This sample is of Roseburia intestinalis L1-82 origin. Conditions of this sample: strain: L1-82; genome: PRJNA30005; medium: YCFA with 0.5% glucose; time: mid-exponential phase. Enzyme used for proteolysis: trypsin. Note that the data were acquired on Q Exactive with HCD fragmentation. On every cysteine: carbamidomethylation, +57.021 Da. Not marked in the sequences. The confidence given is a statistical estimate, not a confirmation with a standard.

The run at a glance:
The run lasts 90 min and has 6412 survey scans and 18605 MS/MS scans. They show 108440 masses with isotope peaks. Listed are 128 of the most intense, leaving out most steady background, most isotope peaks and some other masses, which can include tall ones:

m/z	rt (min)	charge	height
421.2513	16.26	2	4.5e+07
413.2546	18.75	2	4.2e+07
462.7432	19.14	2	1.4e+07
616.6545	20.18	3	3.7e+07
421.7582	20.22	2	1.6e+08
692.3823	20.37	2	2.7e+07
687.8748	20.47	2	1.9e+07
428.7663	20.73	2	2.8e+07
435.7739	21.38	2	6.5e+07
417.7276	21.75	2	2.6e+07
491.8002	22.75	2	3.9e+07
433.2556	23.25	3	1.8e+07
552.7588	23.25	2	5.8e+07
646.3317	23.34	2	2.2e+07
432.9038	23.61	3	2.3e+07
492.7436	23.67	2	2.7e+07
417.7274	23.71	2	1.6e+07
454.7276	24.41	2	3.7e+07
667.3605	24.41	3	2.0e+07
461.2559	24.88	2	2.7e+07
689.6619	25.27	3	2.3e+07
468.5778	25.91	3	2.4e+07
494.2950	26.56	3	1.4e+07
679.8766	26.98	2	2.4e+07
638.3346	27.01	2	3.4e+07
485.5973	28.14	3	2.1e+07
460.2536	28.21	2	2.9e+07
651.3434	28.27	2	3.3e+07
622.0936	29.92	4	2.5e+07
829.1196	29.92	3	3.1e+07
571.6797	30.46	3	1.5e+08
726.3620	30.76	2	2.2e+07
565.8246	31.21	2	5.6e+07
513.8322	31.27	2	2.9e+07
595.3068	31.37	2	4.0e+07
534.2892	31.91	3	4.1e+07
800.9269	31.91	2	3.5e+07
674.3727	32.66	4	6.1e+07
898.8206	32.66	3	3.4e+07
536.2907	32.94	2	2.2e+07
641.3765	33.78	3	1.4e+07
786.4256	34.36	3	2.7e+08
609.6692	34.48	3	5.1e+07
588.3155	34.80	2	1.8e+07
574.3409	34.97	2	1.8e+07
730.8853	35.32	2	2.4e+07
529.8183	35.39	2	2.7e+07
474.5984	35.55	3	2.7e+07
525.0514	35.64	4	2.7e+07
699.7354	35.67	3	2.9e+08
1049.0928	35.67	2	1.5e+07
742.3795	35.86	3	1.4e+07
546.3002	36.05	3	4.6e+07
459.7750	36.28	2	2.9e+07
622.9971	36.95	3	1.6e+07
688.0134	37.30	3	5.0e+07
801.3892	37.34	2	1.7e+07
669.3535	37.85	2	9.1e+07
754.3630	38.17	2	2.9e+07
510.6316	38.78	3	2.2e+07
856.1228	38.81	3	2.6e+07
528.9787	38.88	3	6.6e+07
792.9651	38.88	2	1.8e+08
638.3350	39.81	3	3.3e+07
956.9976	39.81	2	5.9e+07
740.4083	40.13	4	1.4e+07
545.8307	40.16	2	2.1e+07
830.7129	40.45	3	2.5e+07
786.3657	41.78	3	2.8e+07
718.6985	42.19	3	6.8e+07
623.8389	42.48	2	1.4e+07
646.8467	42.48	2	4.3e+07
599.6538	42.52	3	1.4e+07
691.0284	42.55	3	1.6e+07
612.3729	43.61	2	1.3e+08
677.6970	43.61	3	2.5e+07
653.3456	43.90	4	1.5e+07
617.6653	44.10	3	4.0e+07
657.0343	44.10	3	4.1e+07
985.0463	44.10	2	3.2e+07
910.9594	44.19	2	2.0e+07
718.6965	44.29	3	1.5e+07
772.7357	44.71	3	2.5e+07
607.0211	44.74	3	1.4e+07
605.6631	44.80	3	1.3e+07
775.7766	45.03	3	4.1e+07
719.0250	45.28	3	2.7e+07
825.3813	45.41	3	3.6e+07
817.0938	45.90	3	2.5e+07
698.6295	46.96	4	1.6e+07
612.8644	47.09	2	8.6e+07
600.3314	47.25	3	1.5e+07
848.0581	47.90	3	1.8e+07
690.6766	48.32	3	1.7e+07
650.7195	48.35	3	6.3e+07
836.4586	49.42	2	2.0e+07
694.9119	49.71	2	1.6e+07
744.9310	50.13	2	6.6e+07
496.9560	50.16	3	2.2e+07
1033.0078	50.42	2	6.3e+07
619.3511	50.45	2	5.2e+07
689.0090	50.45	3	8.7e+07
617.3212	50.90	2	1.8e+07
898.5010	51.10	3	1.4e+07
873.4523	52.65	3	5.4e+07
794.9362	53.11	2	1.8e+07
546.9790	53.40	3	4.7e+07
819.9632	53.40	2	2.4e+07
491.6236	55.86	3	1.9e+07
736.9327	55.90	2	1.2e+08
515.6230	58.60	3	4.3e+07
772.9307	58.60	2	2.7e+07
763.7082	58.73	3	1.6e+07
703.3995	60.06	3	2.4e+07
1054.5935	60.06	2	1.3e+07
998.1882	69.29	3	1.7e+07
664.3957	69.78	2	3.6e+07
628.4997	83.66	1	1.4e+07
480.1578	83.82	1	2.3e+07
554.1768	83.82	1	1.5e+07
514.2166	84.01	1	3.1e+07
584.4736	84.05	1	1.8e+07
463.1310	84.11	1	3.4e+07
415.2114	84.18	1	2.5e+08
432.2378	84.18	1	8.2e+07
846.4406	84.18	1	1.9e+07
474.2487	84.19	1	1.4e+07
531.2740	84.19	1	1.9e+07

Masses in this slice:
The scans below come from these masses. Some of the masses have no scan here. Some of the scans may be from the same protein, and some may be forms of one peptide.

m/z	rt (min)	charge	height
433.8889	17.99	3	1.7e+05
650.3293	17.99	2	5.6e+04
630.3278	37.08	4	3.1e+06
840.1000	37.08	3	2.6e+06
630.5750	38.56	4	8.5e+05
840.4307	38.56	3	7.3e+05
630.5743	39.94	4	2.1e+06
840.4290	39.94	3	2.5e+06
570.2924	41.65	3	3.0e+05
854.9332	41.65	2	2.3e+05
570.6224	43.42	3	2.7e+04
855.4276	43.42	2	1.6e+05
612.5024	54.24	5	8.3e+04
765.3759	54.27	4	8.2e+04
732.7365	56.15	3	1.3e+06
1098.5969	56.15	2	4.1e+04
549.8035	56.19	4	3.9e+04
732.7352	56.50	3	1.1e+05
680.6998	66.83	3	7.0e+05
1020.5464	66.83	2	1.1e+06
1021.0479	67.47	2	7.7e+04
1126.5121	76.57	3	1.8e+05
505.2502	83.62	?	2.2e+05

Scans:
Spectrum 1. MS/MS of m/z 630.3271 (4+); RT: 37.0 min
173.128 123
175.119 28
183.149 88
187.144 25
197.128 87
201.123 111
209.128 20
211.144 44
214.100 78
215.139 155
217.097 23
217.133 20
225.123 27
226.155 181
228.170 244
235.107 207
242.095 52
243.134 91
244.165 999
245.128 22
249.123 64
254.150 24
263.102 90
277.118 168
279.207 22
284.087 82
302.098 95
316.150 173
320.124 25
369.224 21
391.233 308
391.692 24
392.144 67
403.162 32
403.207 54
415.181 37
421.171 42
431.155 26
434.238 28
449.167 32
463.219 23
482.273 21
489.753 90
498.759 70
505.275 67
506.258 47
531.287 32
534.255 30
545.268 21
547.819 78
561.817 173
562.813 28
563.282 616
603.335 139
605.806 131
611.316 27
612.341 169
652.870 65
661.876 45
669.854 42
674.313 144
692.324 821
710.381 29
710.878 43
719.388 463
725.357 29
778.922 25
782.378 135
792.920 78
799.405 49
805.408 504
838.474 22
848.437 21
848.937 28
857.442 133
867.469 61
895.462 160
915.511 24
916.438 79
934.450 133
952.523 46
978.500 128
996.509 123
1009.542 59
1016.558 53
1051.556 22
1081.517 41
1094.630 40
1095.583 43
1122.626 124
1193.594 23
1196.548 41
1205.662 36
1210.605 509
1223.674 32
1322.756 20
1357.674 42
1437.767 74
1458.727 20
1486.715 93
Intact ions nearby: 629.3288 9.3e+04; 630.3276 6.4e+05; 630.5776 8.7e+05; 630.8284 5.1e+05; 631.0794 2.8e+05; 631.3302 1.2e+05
Explained peaks: {"244.165": "y2 +PK", "391.233": "y3 +F", "506.258": "y4 +D", "563.282": "y5 +G", "692.324": "y6 +E", "805.408": "y7 +I", "403.207": "y7^2", "934.450": "y8 +E", "1081.517": "y9 +F", "1196.548": "y10 +D", "228.170": "b2 +VK", "838.474": "b7", "952.523": "b8 +N", "1009.542": "b9 +G", "505.275": "b9^2", "1122.626": "b10 +I", "561.817": "b10^2", "1223.674": "b11 +T", "612.341": "b11^2", "661.876": "b12^2 +V", "1437.767": "b13 +D", "719.388": "b13^2", "792.920": "b14^2 +F", "857.442": "b15^2 +E", "978.500": "b17^2 +IE", "226.155": "y2-H2O", "545.268": "y5-H2O", "674.313": "y6-H2O", "916.438": "y8-H2O", "211.144": "b2-NH3", "1205.662": "b11-H2O", "603.335": "b11-H2O^2", "652.870": "b12-H2O^2", "710.381": "b13-H2O^2", "710.878": "b13-NH3^2", "848.437": "b15-H2O^2", "848.937": "b15-NH3^2", "1094.630": "a10", "173.128": "int. TV-CO", "187.144": "int. IT-CO", "197.128": "int. IT-H2O", "201.123": "int. TV", "215.139": "int. IT", "217.133": "int. FP-CO", "225.123": "int. EI-H2O", "235.107": "int. DF-CO", "243.134": "int. EI", "245.128": "int. FP", "249.123": "int. FE-CO", "263.102": "int. DF", "277.118": "int. FE", "284.087": "int. EGD-H2O", "302.098": "int. EGD", "316.150": "int. TVD", "320.124": "int. GDF", "392.144": "int. DFE", "415.181": "int. IEGD", "449.167": "int. EGDF", "463.219": "int. TVDF", "482.273": "int. PIRD", "611.316": "int. PIRDE", "725.357": "int. PIRDEN"}
Best hit: VKPIRDENGITVDFEIEGDFPK, almost certain, 99%

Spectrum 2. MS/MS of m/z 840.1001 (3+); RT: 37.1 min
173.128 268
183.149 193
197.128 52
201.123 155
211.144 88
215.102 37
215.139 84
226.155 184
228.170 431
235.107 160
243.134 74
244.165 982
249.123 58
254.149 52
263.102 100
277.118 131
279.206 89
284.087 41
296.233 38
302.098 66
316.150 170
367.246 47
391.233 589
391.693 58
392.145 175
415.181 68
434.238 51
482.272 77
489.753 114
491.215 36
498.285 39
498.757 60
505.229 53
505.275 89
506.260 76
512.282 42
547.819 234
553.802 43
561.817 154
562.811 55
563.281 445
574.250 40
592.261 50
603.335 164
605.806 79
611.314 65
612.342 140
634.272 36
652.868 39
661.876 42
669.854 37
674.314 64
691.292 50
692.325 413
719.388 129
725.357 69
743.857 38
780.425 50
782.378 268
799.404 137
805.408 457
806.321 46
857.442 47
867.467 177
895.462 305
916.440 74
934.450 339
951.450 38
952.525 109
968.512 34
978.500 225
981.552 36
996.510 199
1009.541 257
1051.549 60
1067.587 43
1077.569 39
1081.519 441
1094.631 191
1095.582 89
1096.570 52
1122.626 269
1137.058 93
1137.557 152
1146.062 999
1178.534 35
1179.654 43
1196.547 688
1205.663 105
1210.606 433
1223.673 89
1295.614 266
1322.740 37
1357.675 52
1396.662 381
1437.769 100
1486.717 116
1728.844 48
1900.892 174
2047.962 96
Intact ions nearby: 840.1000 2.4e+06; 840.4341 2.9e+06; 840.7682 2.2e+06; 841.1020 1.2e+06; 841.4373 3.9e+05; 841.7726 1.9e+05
The same neutral mass as scan 1, in a different charge state and at about the same time. Shared peaks include scan 1's y3, y4, y5, y6, y7, y8, y9 and y10.
Explained peaks: {"244.165": "y2 +PK", "391.233": "y3 +F", "506.260": "y4 +D", "563.281": "y5 +G", "692.325": "y6 +E", "805.408": "y7 +I", "934.450": "y8 +E", "1081.519": "y9 +F", "1196.547": "y10 +D", "1295.614": "y11 +V", "1396.662": "y12 +T", "1146.062": "y20^2", "228.170": "b2 +VK", "952.525": "b8", "1009.541": "b9 +G", "505.275": "b9^2", "1122.626": "b10 +I", "561.817": "b10^2", "1223.673": "b11 +T", "612.342": "b11^2", "1322.740": "b12 +V", "661.876": "b12^2", "1437.769": "b13 +D", "719.388": "b13^2", "857.442": "b15^2 +FE", "978.500": "b17^2 +IE", "226.155": "y2-H2O", "674.314": "y6-H2O", "916.440": "y8-H2O", "1178.534": "y10-H2O", "1137.058": "y20-H2O^2", "1137.557": "y20-NH3^2", "211.144": "b2-NH3", "1205.663": "b11-H2O", "603.335": "b11-H2O^2", "652.868": "b12-H2O^2", "981.552": "a9", "1094.631": "a10", "173.128": "int. TV-CO", "197.128": "int. IT-H2O", "201.123": "int. TV", "215.102": "int. VD", "215.139": "int. IT", "235.107": "int. DF-CO", "243.134": "int. EI", "249.123": "int. FE-CO", "263.102": "int. DF", "277.118": "int. FE", "284.087": "int. EGD-H2O", "302.098": "int. EGD", "316.150": "int. TVD", "367.246": "int. PIR", "392.145": "int. DFE", "415.181": "int. IEGD", "482.272": "int. PIRD", "491.215": "int. VDFE", "505.229": "int. DFEI", "611.314": "int. PIRDE", "725.357": "int. PIRDEN"}
Best hit: VKPIRDENGITVDFEIEGDFPK, almost certain, 99%

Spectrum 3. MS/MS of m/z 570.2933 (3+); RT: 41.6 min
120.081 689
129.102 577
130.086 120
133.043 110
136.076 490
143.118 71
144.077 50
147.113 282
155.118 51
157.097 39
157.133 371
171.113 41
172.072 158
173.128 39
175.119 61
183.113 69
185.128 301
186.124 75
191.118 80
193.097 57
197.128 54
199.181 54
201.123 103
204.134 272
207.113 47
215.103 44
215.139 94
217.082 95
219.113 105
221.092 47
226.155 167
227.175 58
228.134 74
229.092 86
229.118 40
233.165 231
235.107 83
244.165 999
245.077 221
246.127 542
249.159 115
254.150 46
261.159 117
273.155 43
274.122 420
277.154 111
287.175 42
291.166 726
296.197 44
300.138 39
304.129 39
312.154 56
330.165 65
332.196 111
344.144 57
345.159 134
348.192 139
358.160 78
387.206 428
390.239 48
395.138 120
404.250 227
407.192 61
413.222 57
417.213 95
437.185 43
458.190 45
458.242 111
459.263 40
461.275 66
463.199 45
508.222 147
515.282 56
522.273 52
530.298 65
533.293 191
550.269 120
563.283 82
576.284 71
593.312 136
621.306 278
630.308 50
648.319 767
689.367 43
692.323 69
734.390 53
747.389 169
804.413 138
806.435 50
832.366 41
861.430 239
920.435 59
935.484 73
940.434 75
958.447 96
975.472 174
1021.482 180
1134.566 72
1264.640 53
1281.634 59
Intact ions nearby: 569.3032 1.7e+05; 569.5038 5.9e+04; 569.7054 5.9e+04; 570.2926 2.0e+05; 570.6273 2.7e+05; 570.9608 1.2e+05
Explained peaks: {"147.113": "y1 +K", "204.134": "y2 +G", "291.166": "y3 +S", "404.250": "y4 +I", "533.293": "y5 +E", "648.319": "y6 +D", "747.389": "y7 +V", "804.413": "y8 +G", "861.430": "y9 +G", "975.472": "y10 +N", "274.122": "b2 +CL", "387.206": "b3 +L", "550.269": "b4 +Y", "621.306": "b5 +A", "734.390": "b6 +I", "129.102": "y1-H2O", "130.086": "y1-NH3", "186.124": "y2-H2O", "273.155": "y3-H2O", "515.282": "y5-H2O", "630.308": "y6-H2O", "958.447": "y10-NH3", "133.043": "a1", "246.127": "a2", "522.273": "a4", "593.312": "a5", "144.077": "int. NG-CO", "157.097": "int. GV", "172.072": "int. NG", "173.128": "int. IS-CO", "183.113": "int. IS-H2O", "199.181": "int. LL-CO", "201.123": "int. IS", "207.113": "int. YA-CO", "215.103": "int. VD", "217.082": "int. DE-CO", "227.175": "int. LL", "228.134": "int. IN", "229.092": "int. NGG", "235.107": "int. YA", "245.077": "int. DE", "249.159": "int. LY-CO", "277.154": "int. LY", "312.154": "int. EIS-H2O", "330.165": "int. EIS", "344.144": "int. VDE", "348.192": "int. LYA", "358.160": "int. DEI", "390.239": "int. LLY", "461.275": "int. LLYA", "136.076": "Y immonium"}
Best hit: CLLYAINGGVDEISGK, almost certain, 99%
Likely also present: LAFLTDIEGVYKDPK (3+, m/z 570.31): b2 185.128, y2 244.165, b3 332.196, y7 806.435, y8 935.484, y11 1264.640

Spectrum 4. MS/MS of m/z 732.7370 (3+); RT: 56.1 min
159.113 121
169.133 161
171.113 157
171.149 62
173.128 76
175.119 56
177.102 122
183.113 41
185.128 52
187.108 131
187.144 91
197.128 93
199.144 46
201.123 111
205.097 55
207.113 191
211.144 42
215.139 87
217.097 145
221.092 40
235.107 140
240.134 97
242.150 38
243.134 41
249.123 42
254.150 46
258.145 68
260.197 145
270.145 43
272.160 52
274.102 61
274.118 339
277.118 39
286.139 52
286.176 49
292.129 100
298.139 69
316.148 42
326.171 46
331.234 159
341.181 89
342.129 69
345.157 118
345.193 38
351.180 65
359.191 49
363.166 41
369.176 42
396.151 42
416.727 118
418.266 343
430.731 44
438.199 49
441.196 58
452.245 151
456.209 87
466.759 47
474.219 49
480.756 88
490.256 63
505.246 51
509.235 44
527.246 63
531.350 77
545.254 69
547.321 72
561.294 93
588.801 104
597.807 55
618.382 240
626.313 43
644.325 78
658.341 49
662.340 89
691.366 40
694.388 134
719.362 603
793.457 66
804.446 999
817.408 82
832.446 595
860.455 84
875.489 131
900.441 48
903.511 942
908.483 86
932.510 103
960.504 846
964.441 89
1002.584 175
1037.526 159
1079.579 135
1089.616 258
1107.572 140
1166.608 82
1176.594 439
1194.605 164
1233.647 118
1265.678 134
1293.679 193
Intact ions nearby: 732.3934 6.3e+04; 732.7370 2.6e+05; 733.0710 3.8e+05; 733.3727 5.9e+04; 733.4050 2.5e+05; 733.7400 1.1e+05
Explained peaks: {"260.197": "y2 +IK", "331.234": "y3 +A", "418.266": "y4 +S", "531.350": "y5 +L", "618.382": "y6 +S", "804.446": "y8 +AD", "903.511": "y9 +V", "1002.584": "y10 +V", "1089.616": "y11 +S", "490.256": "b3 +RWF", "561.294": "b4 +A", "662.340": "b5 +T", "719.362": "b6 +G", "832.446": "b7 +I", "416.727": "b7^2", "452.245": "b8^2 +A", "960.504": "b9 +G", "480.756": "b9^2", "1107.572": "b10 +F", "1194.605": "b11 +S", "597.807": "b11^2", "1293.679": "b12 +V", "201.123": "y4-NH3^2", "644.325": "b5-H2O", "351.180": "b6-H2O^2", "1176.594": "b11-H2O", "588.801": "b11-H2O^2", "691.366": "a6", "932.510": "a9", "1079.579": "a10", "1166.608": "a11", "1265.678": "a12", "159.113": "int. SV-CO", "171.113": "int. GI", "171.149": "int. VV-CO", "177.102": "int. GF-CO", "185.128": "int. IA", "187.108": "int. SV", "199.144": "int. VV", "205.097": "int. GF", "207.113": "int. FS-CO", "217.097": "int. FS-H2O", "235.107": "int. FS", "242.150": "int. GIA", "254.150": "int. TGI-H2O", "272.160": "int. TGI", "274.102": "int. ADS", "274.118": "int. GFS-H2O", "286.139": "int. VAD", "286.176": "int. SVV", "292.129": "int. GFS", "298.139": "int. DSL-H2O", "316.148": "int. DSL", "359.191": "int. SLSA", "363.166": "int. AGFS"}
Best hit: RWFATGIAGFSVVADSLSAIK, almost certain, 99%

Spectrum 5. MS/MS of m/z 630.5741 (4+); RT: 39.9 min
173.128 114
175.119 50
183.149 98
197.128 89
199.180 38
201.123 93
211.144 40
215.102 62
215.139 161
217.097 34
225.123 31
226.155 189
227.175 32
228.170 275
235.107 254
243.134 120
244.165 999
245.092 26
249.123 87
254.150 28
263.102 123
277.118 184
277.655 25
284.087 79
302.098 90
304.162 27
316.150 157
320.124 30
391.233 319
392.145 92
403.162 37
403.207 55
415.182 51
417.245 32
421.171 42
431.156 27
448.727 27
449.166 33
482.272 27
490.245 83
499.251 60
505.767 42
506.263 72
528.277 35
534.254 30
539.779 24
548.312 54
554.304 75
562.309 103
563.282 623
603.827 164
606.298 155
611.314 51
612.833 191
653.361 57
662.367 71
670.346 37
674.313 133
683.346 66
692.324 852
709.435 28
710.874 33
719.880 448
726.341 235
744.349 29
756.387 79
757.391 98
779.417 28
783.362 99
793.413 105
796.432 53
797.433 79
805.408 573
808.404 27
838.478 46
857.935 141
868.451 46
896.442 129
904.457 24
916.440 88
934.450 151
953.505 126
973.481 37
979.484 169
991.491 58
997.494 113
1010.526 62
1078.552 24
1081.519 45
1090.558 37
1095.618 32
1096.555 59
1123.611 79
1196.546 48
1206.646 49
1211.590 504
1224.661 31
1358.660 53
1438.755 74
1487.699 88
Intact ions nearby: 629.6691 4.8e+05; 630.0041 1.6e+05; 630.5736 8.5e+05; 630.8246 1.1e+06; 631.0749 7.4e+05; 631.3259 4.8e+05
Against scan 1, this peptide measures about 0.99 Da heavier. Recurring here: that scan's y4, y5, y6, y7, y7^2, y8, y9 and y10. Moved by the same mass, divided by the ion's charge: scan 1's b8 to 953.505, b9 to 1010.526, b9^2 to 505.767, b10 to 1123.611, b10^2 to 562.309.
Explained peaks: {"244.165": "y2 +PK", "391.233": "y3 +F", "506.263": "y4 +D", "563.282": "y5 +G", "692.324": "y6 +E", "805.408": "y7 +I", "403.207": "y7^2", "934.450": "y8 +E", "1081.519": "y9 +F", "1196.546": "y10 +D", "228.170": "b2 +VK", "709.435": "b6", "838.478": "b7 +E", "953.505": "b8 +N[Deamidated]", "1010.526": "b9 +G", "505.767": "b9^2", "1123.611": "b10 +I", "562.309": "b10^2", "1224.661": "b11 +T", "612.833": "b11^2", "662.367": "b12^2 +V", "1438.755": "b13 +D", "719.880": "b13^2", "793.413": "b14^2 +F", "857.935": "b15^2 +E", "226.155": "y2-H2O", "674.313": "y6-H2O", "916.440": "y8-H2O", "211.144": "b2-NH3", "1206.646": "b11-H2O", "603.827": "b11-H2O^2", "653.361": "b12-H2O^2", "710.874": "b13-H2O^2", "1095.618": "a10", "173.128": "int. TV-CO", "197.128": "int. IT-H2O", "201.123": "int. TV", "215.102": "int. VD", "215.139": "int. IT", "225.123": "int. EI-H2O", "235.107": "int. DF-CO", "243.134": "int. EI", "249.123": "int. FE-CO", "263.102": "int. DF", "277.118": "int. FE", "284.087": "int. EN[Deamidated]G-H2O", "302.098": "int. EN[Deamidated]G", "316.150": "int. TVD", "320.124": "int. GDF", "392.145": "int. DFE", "415.182": "int. EN[Deamidated]GI", "449.166": "int. EGDF", "482.272": "int. PIRD", "611.314": "int. PIRDE", "726.341": "int. PIRDEN[Deamidated]"}
Best hit: VKPIRDEN[Deamidated]GITVDFEIEGDFPK, almost certain, 99%

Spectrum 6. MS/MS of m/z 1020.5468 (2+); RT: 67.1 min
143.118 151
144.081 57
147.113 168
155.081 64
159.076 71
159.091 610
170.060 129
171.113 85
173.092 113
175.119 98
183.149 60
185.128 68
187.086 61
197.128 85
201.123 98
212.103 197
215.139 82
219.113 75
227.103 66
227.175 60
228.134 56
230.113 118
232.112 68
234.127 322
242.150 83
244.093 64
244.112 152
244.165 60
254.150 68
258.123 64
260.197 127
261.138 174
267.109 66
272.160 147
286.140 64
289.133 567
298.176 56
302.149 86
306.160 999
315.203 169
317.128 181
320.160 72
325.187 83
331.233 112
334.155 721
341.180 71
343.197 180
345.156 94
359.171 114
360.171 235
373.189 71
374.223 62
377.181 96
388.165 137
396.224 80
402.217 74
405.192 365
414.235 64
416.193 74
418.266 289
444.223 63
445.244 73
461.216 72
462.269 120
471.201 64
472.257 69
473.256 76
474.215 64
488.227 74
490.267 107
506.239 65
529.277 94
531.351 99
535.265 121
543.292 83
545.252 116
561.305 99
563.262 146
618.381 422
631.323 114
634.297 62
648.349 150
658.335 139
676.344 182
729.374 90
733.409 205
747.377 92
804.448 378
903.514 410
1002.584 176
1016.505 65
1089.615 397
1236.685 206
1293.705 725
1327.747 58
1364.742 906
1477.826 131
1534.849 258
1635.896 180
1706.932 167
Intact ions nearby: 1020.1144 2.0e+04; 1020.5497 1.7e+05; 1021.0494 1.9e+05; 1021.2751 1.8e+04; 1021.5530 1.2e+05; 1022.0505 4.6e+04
Relative to scan 4, this peptide measures about 156.11 Da lighter. Recurring here: scan 4's y3, y4, y5, y6, y8, y9, y10 and y11. Moved by the same mass: scan 4's b3 to 334.155 (b2 here), b4 to 405.192 (b3 here), b5 to 506.239 (b4 here), b6 to 563.262 (b5 here), b7 to 676.344 (b6 here).
Explained peaks: {"147.113": "y1 +K", "260.197": "y2 +I", "331.233": "y3 +A", "418.266": "y4 +S", "531.351": "y5 +L", "618.381": "y6 +S", "733.409": "y7 +D", "804.448": "y8 +A", "903.514": "y9 +V", "1002.584": "y10 +V", "1089.615": "y11 +S", "1236.685": "y12 +F", "1293.705": "y13 +G", "1364.742": "y14 +A", "1477.826": "y15 +I", "1534.849": "y16 +G", "1635.896": "y17 +T", "1706.932": "y18 +A", "334.155": "b2 +WF", "405.192": "b3 +A", "506.239": "b4 +T", "563.262": "b5 +G", "676.344": "b6 +I", "747.377": "b7 +A", "488.227": "b4-H2O", "545.252": "b5-H2O", "658.335": "b6-H2O", "729.374": "b7-H2O", "306.160": "a2", "535.265": "a5", "648.349": "a6", "143.118": "int. GI-CO", "155.081": "int. AT-H2O", "159.076": "int. TG", "171.113": "int. GI", "173.092": "int. AT", "185.128": "int. IA", "201.123": "int. SL", "212.103": "int. ATG-H2O", "219.113": "int. FA", "230.113": "int. ATG", "242.150": "int. GIA", "254.150": "int. TGI-H2O", "272.160": "int. TGI", "286.140": "int. VAD", "302.149": "int. FAT-H2O", "320.160": "int. FAT", "343.197": "int. ATGI", "377.181": "int. FATG", "159.091": "W immonium"}
Best hit: WFATGIAGFSVVADSLSAIK, almost certain, 99%

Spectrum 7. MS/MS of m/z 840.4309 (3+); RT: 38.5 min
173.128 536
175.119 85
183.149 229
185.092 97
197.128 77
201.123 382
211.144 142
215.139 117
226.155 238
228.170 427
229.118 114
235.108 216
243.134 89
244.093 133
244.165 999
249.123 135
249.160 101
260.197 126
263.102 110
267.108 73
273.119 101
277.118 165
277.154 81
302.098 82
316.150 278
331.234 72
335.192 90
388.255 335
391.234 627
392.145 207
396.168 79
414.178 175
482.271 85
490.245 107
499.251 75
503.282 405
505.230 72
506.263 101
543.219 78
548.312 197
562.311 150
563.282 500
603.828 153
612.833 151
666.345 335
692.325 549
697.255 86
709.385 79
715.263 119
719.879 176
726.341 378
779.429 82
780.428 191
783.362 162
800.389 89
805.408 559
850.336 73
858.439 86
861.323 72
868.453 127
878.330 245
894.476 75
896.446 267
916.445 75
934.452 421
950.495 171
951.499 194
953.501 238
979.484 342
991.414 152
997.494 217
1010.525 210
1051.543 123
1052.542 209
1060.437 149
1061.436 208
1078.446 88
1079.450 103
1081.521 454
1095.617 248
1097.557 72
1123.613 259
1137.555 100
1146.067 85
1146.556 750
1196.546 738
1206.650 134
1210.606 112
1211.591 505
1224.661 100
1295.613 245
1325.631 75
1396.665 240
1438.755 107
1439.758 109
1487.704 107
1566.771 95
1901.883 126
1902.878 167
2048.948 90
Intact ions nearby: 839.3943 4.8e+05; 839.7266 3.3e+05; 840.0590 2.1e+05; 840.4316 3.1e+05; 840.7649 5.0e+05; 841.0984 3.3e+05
The same neutral mass as scan 5, at another charge. The peaks in common include that scan's y3, y4, y5, y6, y7, y8, y9 and y10.
Explained peaks: {"244.165": "y2 +PK", "391.234": "y3 +F", "506.263": "y4 +D", "563.282": "y5 +G", "692.325": "y6 +E", "805.408": "y7 +I", "934.452": "y8 +E", "1081.521": "y9 +F", "1196.546": "y10 +D", "1295.613": "y11 +V", "1396.665": "y12 +T", "1566.771": "y14 +GI", "1146.556": "y20^2", "1210.606": "y21^2 +K", "228.170": "b2 +VK", "953.501": "b8", "1010.525": "b9 +G", "1123.613": "b10 +I", "562.311": "b10^2", "1224.661": "b11 +T", "612.833": "b11^2", "1438.755": "b13 +VD", "719.879": "b13^2", "226.155": "y2-H2O", "916.445": "y8-H2O", "1137.555": "y20-H2O^2", "211.144": "b2-NH3", "1206.650": "b11-H2O", "603.828": "b11-H2O^2", "1095.617": "a10", "173.128": "int. TV-CO", "197.128": "int. IT-H2O", "201.123": "int. TV", "215.139": "int. IT", "235.108": "int. DF-CO", "243.134": "int. EI", "249.123": "int. FE-CO", "263.102": "int. DF", "277.118": "int. FE", "302.098": "int. EN[Deamidated]G", "316.150": "int. TVD", "392.145": "int. DFE", "482.271": "int. PIRD", "505.230": "int. DFEI", "726.341": "int. PIRDEN[Deamidated]", "1439.758": "b13+i"}
Best hit: VKPIRDEN[Deamidated]GITVDFEIEGDFPK, highly likely, 95%

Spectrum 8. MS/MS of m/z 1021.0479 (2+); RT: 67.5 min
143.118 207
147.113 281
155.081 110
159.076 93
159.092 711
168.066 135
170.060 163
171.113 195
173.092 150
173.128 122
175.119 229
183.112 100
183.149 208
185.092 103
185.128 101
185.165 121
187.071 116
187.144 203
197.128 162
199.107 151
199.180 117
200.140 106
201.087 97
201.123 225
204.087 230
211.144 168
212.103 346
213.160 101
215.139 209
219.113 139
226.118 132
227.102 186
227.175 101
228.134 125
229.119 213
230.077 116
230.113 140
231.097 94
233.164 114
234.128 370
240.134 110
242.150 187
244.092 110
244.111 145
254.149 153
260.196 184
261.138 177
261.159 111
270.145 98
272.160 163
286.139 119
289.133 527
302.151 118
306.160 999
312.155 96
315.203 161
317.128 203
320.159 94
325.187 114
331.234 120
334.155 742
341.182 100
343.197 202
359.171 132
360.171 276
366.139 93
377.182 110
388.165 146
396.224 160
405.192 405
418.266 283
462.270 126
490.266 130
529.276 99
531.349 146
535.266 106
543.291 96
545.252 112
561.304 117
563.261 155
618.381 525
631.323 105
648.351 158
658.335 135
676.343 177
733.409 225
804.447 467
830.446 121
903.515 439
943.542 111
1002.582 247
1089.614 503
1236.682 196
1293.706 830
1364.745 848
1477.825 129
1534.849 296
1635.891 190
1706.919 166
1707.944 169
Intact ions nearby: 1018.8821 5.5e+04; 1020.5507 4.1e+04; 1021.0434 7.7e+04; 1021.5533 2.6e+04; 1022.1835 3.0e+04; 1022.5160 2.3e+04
Explained peaks: {"147.113": "y1 +K", "260.196": "y2 +I", "331.234": "y3 +A", "418.266": "y4 +S", "531.349": "y5 +L", "618.381": "y6 +S", "733.409": "y7 +D", "804.447": "y8 +A", "903.515": "y9 +V", "1002.582": "y10 +V", "1089.614": "y11 +S", "1236.682": "y12 +F", "1293.706": "y13 +G", "1364.745": "y14 +A", "1477.825": "y15 +I", "1534.849": "y16 +G", "1635.891": "y17 +T", "1706.919": "y18 +A", "334.155": "b2 +WF", "405.192": "b3 +A", "563.261": "b5 +TG", "676.343": "b6 +I", "545.252": "b5-H2O", "658.335": "b6-H2O", "306.160": "a2", "535.266": "a5", "648.351": "a6", "143.118": "int. GI-CO", "155.081": "int. AT-H2O", "159.076": "int. TG", "171.113": "int. GI", "173.092": "int. AT", "173.128": "int. SL-CO", "183.112": "int. SL-H2O", "185.128": "int. IA", "187.071": "int. AD", "201.123": "int. SL", "212.103": "int. ATG-H2O", "219.113": "int. FA", "230.113": "int. ATG", "242.150": "int. GIA", "254.149": "int. TGI-H2O", "272.160": "int. TGI", "286.139": "int. VAD", "302.151": "int. FAT-H2O", "320.159": "int. FAT", "343.197": "int. ATGI", "377.182": "int. FATG", "159.092": "W immonium"}
Best hit: WFATGIAGFSVVADSLSAIK selected as M+1, almost certain, 99%

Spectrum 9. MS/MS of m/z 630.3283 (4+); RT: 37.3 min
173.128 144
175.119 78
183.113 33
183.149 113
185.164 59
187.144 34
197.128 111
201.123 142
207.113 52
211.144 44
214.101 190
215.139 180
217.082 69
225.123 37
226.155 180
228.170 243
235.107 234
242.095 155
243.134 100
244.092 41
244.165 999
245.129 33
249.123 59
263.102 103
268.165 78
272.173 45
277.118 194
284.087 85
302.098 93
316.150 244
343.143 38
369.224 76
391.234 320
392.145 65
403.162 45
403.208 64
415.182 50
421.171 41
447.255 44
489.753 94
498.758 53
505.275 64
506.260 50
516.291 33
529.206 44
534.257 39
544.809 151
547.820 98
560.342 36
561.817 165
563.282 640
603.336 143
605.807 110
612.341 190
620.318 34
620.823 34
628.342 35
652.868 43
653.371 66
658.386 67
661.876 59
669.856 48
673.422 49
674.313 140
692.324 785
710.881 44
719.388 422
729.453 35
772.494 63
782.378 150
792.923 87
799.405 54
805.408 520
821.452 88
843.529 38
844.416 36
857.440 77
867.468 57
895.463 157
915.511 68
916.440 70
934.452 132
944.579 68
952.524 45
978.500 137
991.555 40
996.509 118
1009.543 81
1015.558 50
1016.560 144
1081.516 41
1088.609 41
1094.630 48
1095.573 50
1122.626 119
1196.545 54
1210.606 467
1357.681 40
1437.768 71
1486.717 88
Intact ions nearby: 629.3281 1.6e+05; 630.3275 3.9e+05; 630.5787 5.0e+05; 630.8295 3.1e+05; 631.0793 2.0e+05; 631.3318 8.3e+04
The same precursor as scan 1 and at about the same time. Recurring here: scan 1's y4, y5, y6, y7, y7^2, y8, y9 and y10.
Explained peaks: {"244.165": "y2 +PK", "391.234": "y3 +F", "506.260": "y4 +D", "563.282": "y5 +G", "692.324": "y6 +E", "805.408": "y7 +I", "403.208": "y7^2", "934.452": "y8 +E", "1081.516": "y9 +F", "1196.545": "y10 +D", "228.170": "b2 +VK", "952.524": "b8", "1009.543": "b9 +G", "505.275": "b9^2", "1122.626": "b10 +I", "561.817": "b10^2", "612.341": "b11^2 +T", "661.876": "b12^2 +V", "1437.768": "b13 +D", "719.388": "b13^2", "792.923": "b14^2 +F", "857.440": "b15^2 +E", "978.500": "b17^2 +IE", "226.155": "y2-H2O", "674.313": "y6-H2O", "916.440": "y8-H2O", "211.144": "b2-NH3", "821.452": "b7-NH3", "603.336": "b11-H2O^2", "652.868": "b12-H2O^2", "710.881": "b13-NH3^2", "1094.630": "a10", "173.128": "int. TV-CO", "183.113": "int. TV-H2O", "187.144": "int. IT-CO", "197.128": "int. IT-H2O", "201.123": "int. TV", "215.139": "int. IT", "225.123": "int. EI-H2O", "235.107": "int. DF-CO", "243.134": "int. EI", "244.092": "int. EN", "245.129": "int. FP", "249.123": "int. FE-CO", "263.102": "int. DF", "277.118": "int. FE", "284.087": "int. EGD-H2O", "302.098": "int. EGD", "316.150": "int. TVD", "392.145": "int. DFE", "415.182": "int. IEGD", "653.371": "b12-H2O^2+i"}
Best hit: VKPIRDENGITVDFEIEGDFPK, almost certain, 99%

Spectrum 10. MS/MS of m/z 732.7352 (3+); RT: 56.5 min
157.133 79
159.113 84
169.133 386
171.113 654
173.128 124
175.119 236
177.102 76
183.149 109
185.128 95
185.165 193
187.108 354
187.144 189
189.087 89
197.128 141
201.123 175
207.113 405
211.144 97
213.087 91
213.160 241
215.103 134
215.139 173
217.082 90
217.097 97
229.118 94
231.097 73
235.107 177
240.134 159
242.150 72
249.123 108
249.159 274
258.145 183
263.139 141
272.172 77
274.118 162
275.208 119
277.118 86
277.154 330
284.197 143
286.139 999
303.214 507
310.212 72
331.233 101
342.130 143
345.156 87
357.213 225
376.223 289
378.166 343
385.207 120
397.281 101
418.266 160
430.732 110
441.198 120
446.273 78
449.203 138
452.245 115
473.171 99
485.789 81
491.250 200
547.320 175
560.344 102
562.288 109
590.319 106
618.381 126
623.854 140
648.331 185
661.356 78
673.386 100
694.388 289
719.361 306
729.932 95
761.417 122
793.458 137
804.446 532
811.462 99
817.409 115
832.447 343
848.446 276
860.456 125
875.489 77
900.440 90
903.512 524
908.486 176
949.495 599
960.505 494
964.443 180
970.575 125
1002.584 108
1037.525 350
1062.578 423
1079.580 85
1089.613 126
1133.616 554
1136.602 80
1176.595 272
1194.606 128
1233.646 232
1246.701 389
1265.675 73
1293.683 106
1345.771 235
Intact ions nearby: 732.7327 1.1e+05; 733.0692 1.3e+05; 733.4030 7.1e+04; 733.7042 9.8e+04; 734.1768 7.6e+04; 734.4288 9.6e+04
Same precursor as scan 4 and at about the same time. The peaks in common include that scan's b12, y3, y4, y6, y8, y9, y10 and y11.
Explained peaks: {"331.233": "y3 +AIK", "418.266": "y4 +S", "618.381": "y6 +SL", "804.446": "y8 +AD", "903.512": "y9 +V", "1002.584": "y10 +V", "1089.613": "y11 +S", "719.361": "b6", "832.447": "b7 +I", "452.245": "b8^2 +A", "960.505": "b9 +G", "1194.606": "b11 +FS", "1293.683": "b12 +V", "201.123": "y4-NH3^2", "1176.595": "b11-H2O", "1265.675": "a12"}
Best hit: RWFATGIAGFSVVADSLSAIK, almost certain, 99%

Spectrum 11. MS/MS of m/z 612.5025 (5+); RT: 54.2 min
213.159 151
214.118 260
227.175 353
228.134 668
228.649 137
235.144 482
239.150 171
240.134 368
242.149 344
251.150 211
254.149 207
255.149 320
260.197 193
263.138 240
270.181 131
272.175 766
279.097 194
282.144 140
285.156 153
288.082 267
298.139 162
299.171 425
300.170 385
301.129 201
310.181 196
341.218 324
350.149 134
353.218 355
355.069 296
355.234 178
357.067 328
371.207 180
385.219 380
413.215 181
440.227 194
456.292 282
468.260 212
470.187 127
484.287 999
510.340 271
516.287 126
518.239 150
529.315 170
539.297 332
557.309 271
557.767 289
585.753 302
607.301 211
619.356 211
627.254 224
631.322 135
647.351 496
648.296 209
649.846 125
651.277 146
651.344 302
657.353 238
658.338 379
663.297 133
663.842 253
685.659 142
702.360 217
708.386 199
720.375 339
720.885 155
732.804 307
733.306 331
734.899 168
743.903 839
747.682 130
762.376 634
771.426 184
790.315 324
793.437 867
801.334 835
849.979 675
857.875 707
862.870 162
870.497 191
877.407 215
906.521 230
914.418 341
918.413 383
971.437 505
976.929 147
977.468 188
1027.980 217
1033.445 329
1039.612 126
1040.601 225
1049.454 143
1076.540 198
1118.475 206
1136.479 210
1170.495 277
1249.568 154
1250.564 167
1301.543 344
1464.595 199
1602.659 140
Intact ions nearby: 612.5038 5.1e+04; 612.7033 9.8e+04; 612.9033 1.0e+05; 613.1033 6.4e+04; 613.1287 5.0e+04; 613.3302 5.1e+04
Explained peaks: {"627.254": "y4", "790.315": "y5 +Y", "918.413": "y6 +K", "1033.445": "y7 +D", "1170.495": "y8 +H", "585.753": "y8^2", "1301.543": "y9 +M", "651.277": "y9^2", "1464.595": "y10 +Y", "732.804": "y10^2", "801.334": "y11^2 +H", "857.875": "y12^2 +I", "914.418": "y13^2 +I", "971.437": "y14^2 +N", "1027.980": "y15^2 +L", "685.659": "y15^3", "300.170": "b2 +WL", "371.207": "b3 +A", "557.309": "b5 +SV", "720.375": "b6 +Y", "440.227": "b4-H2O", "539.297": "b5-H2O", "702.360": "b6-H2O", "272.175": "a2", "529.315": "a5", "285.156": "int. VNA", "299.171": "int. NAL", "341.218": "int. LNI", "413.215": "int. NALN", "733.306": "y10^2+i"}
Best hit: WLASVYVNALNIIHYMHDKYCYER, almost certain, 99%

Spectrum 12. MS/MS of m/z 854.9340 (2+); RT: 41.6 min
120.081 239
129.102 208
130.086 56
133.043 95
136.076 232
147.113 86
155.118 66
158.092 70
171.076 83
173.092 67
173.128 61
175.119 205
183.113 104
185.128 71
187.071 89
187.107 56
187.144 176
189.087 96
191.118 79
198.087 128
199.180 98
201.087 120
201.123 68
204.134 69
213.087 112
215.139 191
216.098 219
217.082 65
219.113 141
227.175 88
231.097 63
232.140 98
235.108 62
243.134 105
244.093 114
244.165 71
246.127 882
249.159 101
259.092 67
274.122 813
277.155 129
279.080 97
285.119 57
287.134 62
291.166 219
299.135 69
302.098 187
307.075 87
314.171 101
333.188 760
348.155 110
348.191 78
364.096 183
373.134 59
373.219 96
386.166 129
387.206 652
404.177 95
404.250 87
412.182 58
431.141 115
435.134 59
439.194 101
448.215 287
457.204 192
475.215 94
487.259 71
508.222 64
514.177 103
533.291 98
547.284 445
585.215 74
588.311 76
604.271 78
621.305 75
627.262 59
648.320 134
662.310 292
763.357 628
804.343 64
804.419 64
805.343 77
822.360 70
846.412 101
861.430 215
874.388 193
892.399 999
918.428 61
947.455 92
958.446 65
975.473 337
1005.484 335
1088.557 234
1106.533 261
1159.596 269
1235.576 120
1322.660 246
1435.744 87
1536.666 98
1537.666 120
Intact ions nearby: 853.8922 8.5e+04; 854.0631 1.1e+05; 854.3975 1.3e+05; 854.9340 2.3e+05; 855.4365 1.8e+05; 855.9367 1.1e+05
The same neutral mass as scan 3, at another charge and at about the same time. The peaks in common include scan 3's y1, y2, y3, y4, y5, y6, y9 and y10.
Explained peaks: {"147.113": "y1 +K", "204.134": "y2 +G", "291.166": "y3 +S", "404.250": "y4 +I", "533.291": "y5 +E", "648.320": "y6 +D", "861.430": "y9 +GGV", "975.473": "y10 +N", "1088.557": "y11 +I", "1159.596": "y12 +A", "1322.660": "y13 +Y", "1435.744": "y14 +L", "274.122": "b2 +CL", "387.206": "b3 +L", "621.305": "b5 +YA", "129.102": "y1-H2O", "130.086": "y1-NH3", "187.107": "y2-NH3", "958.446": "y10-NH3", "133.043": "a1", "246.127": "a2", "846.412": "precursor-NH3^2", "348.191": "int. LYA", "136.076": "Y immonium"}
Best hit: CLLYAINGGVDEISGK, almost certain, 99%

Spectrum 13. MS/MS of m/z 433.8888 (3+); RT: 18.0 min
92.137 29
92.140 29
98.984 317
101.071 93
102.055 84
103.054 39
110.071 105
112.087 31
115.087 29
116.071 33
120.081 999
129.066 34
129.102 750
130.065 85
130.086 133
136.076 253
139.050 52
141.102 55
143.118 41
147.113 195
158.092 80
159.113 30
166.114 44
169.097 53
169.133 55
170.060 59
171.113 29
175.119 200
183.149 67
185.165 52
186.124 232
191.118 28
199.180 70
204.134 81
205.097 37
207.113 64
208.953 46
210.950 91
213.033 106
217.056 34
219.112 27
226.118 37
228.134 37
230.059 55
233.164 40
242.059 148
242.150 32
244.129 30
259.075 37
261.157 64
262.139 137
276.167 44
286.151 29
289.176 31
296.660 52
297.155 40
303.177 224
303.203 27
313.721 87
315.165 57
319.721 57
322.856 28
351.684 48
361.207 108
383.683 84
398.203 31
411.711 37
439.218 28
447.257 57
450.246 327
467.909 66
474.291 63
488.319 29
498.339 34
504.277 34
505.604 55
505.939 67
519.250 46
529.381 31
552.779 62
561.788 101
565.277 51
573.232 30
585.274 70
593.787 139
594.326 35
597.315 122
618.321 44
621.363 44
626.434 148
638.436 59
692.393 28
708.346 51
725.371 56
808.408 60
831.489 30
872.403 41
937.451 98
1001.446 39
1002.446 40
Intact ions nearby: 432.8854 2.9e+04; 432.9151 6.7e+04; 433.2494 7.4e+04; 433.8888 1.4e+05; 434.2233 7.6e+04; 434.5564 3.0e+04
Explained peaks: {"175.119": "y1 +R", "303.177": "y3 +GA", "450.246": "y4 +F", "597.315": "y5 +F", "725.371": "y6 +Q", "872.403": "y7 +M[Oxidation]", "1001.446": "y8 +E", "565.277": "y9^2 +K", "593.787": "y10^2 +G", "171.113": "b2 +IG", "158.092": "y1-NH3", "286.151": "y3-NH3", "708.346": "y6-NH3", "808.408": "y7-CH4SO", "937.451": "y8-CH4SO", "561.788": "y10-CH4SO^2", "585.274": "y10-NH3^2", "141.102": "b3-H2O^2", "143.118": "a2", "297.155": "int. GKE-H2O", "315.165": "int. GKE", "101.071": "Q immonium", "102.055": "E immonium", "112.087": "R-NH3 immonium", "120.081": "F immonium", "1002.446": "y8+i"}
Best hit: IGKEM[Oxidation]QFFGAR, almost certain, 99%
Likely also present: KKNFSAFIVDK (3+, m/z 432.92): y1 147.113, y2 262.139, y3 361.207, y4 474.291, y5 621.363, y6 692.393

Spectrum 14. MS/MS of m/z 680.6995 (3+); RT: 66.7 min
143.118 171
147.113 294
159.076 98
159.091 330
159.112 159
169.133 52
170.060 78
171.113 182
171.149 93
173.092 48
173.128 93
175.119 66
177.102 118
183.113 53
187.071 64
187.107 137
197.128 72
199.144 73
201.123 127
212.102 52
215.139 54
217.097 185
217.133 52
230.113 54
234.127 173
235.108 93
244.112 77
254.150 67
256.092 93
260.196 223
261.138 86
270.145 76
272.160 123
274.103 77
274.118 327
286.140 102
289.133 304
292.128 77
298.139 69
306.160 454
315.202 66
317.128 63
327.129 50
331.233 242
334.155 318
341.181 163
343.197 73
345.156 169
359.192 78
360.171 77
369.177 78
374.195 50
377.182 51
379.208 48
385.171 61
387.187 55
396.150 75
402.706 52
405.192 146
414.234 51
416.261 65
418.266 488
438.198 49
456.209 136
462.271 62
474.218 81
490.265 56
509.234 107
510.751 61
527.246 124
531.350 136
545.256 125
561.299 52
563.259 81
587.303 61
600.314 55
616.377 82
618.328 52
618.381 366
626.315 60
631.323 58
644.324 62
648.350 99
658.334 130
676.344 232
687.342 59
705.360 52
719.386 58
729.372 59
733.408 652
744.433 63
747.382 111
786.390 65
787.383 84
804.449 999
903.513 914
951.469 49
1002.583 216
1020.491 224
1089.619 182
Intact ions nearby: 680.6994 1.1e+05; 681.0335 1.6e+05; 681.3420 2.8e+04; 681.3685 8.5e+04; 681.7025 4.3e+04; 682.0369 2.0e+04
The same neutral mass as scan 6, in a different charge state and at about the same time. Recurring here: scan 6's y4, y5, y6, y7, y8, y9, y10 and y11.
Explained peaks: {"147.113": "y1 +K", "260.196": "y2 +I", "331.233": "y3 +A", "418.266": "y4 +S", "531.350": "y5 +L", "618.381": "y6 +S", "733.408": "y7 +D", "804.449": "y8 +A", "903.513": "y9 +V", "1002.583": "y10 +V", "1089.619": "y11 +S", "334.155": "b2 +WF", "405.192": "b3 +A", "563.259": "b5 +TG", "676.344": "b6 +I", "747.382": "b7 +A", "951.469": "b9 +GF", "201.123": "y4-NH3^2", "658.334": "b6-H2O", "729.372": "b7-H2O", "786.390": "b8-H2O", "1020.491": "b10-H2O", "306.160": "a2", "648.350": "a6", "719.386": "a7", "143.118": "int. GI-CO", "159.076": "int. TG", "159.112": "int. SV-CO", "171.113": "int. GI", "171.149": "int. VV-CO", "173.092": "int. AT", "187.071": "int. AD", "187.107": "int. SV", "199.144": "int. VV", "212.102": "int. ATG-H2O", "217.097": "int. FS-H2O", "230.113": "int. ATG", "235.108": "int. FS", "254.150": "int. TGI-H2O", "256.092": "int. ADS-H2O", "272.160": "int. TGI", "274.103": "int. ADS", "274.118": "int. GFS-H2O", "286.140": "int. VAD", "292.128": "int. GFS", "343.197": "int. ATGI", "359.192": "int. SLSA", "377.182": "int. FATG", "387.187": "int. ADSL", "159.091": "W immonium"}
Best hit: WFATGIAGFSVVADSLSAIK, almost certain, 99%

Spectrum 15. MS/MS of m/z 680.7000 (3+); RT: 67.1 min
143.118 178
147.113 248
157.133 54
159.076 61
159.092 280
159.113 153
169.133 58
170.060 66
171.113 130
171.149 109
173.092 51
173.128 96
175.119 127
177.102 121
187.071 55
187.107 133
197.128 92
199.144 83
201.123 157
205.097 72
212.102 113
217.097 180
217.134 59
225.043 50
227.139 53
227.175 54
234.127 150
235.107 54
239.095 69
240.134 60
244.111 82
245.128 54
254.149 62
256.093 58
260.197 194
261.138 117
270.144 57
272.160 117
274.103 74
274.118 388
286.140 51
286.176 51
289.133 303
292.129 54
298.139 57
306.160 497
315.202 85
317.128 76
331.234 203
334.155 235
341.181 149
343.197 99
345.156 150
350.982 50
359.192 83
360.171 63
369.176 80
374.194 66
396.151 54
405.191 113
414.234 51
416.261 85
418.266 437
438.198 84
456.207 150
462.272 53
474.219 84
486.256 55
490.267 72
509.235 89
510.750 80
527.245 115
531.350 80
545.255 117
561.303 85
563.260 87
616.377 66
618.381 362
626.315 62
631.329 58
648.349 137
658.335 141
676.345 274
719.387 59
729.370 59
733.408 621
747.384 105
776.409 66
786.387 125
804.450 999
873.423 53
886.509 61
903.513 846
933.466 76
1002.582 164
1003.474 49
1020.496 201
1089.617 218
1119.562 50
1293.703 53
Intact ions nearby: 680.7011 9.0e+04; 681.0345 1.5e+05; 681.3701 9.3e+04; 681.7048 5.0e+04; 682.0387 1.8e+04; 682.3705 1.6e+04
The same neutral mass as scan 6, in a different charge state and at about the same time. Recurring here: that scan's y5, y6, y7, y8, y9, y10, y11 and y13.
Explained peaks: {"147.113": "y1 +K", "260.197": "y2 +I", "331.234": "y3 +A", "418.266": "y4 +S", "531.350": "y5 +L", "618.381": "y6 +S", "733.408": "y7 +D", "804.450": "y8 +A", "903.513": "y9 +V", "1002.582": "y10 +V", "1089.617": "y11 +S", "1293.703": "y13 +GF", "334.155": "b2 +WF", "405.191": "b3 +A", "563.260": "b5 +TG", "676.345": "b6 +I", "747.384": "b7 +A", "201.123": "y4-NH3^2", "545.255": "b5-H2O", "658.335": "b6-H2O", "729.370": "b7-H2O", "786.387": "b8-H2O", "933.466": "b9-H2O", "1020.496": "b10-H2O", "1119.562": "b11-H2O", "306.160": "a2", "648.349": "a6", "719.387": "a7", "143.118": "int. GI-CO", "159.076": "int. TG", "159.113": "int. SV-CO", "171.113": "int. GI", "171.149": "int. VV-CO", "173.092": "int. AT", "177.102": "int. GF-CO", "187.071": "int. AD", "187.107": "int. SV", "199.144": "int. VV", "205.097": "int. GF", "217.097": "int. FS-H2O", "235.107": "int. FS", "254.149": "int. TGI-H2O", "256.093": "int. ADS-H2O", "272.160": "int. TGI", "274.103": "int. ADS", "274.118": "int. GFS-H2O", "286.140": "int. VAD", "286.176": "int. SVV", "292.129": "int. GFS", "343.197": "int. ATGI", "359.192": "int. SLSA", "159.092": "W immonium"}
Best hit: WFATGIAGFSVVADSLSAIK, almost certain, 99%

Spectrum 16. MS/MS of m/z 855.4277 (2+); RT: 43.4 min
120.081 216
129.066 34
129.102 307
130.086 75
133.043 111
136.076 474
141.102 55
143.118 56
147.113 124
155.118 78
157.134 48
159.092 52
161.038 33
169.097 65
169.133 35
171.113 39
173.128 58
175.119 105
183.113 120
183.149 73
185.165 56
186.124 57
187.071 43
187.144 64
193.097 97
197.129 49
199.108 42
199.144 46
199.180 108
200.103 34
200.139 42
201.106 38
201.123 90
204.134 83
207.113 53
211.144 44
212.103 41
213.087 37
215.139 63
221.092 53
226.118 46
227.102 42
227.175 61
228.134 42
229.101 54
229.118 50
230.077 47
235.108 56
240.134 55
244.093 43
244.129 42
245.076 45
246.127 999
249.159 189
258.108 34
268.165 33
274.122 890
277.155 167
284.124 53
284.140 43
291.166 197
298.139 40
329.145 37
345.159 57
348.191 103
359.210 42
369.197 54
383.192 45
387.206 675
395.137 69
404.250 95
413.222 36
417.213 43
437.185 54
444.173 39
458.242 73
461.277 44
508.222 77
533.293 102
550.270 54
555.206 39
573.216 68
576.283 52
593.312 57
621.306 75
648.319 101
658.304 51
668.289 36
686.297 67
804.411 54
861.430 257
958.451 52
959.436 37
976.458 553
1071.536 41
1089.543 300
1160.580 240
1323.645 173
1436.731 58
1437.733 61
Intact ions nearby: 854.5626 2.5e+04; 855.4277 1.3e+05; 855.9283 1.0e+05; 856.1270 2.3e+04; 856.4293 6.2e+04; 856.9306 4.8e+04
Compared with scan 3, this peptide measures about 0.98 Da heavier. Recurring here: that scan's y1, y2, y3, y4, y5, y6, y8 and y9. Moved by the same mass: scan 3's y10 to 976.458.
Explained peaks: {"147.113": "y1 +K", "204.134": "y2 +G", "291.166": "y3 +S", "404.250": "y4 +I", "533.293": "y5 +E", "648.319": "y6 +D", "804.411": "y8 +GV", "861.430": "y9 +G", "976.458": "y10 +N[Deamidated]", "1089.543": "y11 +I", "1160.580": "y12 +A", "1323.645": "y13 +Y", "1436.731": "y14 +L", "274.122": "b2 +CL", "387.206": "b3 +L", "550.270": "b4 +Y", "621.306": "b5 +A", "129.102": "y1-H2O", "130.086": "y1-NH3", "186.124": "y2-H2O", "958.451": "y10-H2O", "959.436": "y10-NH3", "1071.536": "y11-H2O", "369.197": "b3-H2O", "133.043": "a1", "246.127": "a2", "359.210": "a3", "593.312": "a5", "173.128": "int. IS-CO", "183.113": "int. IS-H2O", "199.180": "int. LL-CO", "201.123": "int. IS", "207.113": "int. YA-CO", "227.175": "int. LL", "229.118": "int. IN[Deamidated]", "230.077": "int. N[Deamidated]GG", "235.108": "int. YA", "245.076": "int. DE", "249.159": "int. LY-CO", "277.155": "int. LY", "329.145": "int. N[Deamidated]GGV", "348.191": "int. LYA", "461.277": "int. LLYA", "136.076": "Y immonium", "1437.733": "y14+i"}
Best hit: CLLYAIN[Deamidated]GGVDEISGK, almost certain, 99%

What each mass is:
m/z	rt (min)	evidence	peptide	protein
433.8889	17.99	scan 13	IGKEM[Oxidation]QFFGAR	pflB
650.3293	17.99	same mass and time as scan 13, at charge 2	IGKEM[Oxidation]QFFGAR	pflB
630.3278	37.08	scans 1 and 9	VKPIRDENGITVDFEIEGDFPK	pflB
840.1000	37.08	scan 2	VKPIRDENGITVDFEIEGDFPK	pflB
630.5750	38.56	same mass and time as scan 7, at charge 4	VKPIRDEN[Deamidated]GITVDFEIEGDFPK	pflB
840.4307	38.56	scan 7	VKPIRDEN[Deamidated]GITVDFEIEGDFPK	pflB
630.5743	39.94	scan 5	VKPIRDEN[Deamidated]GITVDFEIEGDFPK	pflB
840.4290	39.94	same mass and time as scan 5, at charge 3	VKPIRDEN[Deamidated]GITVDFEIEGDFPK	pflB
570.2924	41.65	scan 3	CLLYAINGGVDEISGK	pflB
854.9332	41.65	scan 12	CLLYAINGGVDEISGK	pflB
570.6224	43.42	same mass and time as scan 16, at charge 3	CLLYAIN[Deamidated]GGVDEISGK	pflB
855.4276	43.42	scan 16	CLLYAIN[Deamidated]GGVDEISGK	pflB
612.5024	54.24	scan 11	WLASVYVNALNIIHYMHDKYCYER	pflB
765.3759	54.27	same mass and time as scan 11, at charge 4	WLASVYVNALNIIHYMHDKYCYER	pflB
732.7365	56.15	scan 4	RWFATGIAGFSVVADSLSAIK	pflB
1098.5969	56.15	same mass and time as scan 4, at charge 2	RWFATGIAGFSVVADSLSAIK	pflB
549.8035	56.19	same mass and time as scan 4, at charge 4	RWFATGIAGFSVVADSLSAIK	pflB
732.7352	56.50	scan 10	RWFATGIAGFSVVADSLSAIK	pflB
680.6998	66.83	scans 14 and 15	WFATGIAGFSVVADSLSAIK	pflB
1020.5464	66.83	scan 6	WFATGIAGFSVVADSLSAIK	pflB
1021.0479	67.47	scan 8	WFATGIAGFSVVADSLSAIK selected as M+1	pflB
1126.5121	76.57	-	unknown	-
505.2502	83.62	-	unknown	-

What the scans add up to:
- Scans 1, 2, 3, 4, 5, 6, 7, 8, 9, 10, 11, 12, 13, 14, 15 and 16: 6 peptides of Formate acetyltransferase (pflB, C7G8N9). These scans cover residues 434-444, 450-465, 494-517, 529-549 and 553-574 of its 763 residues.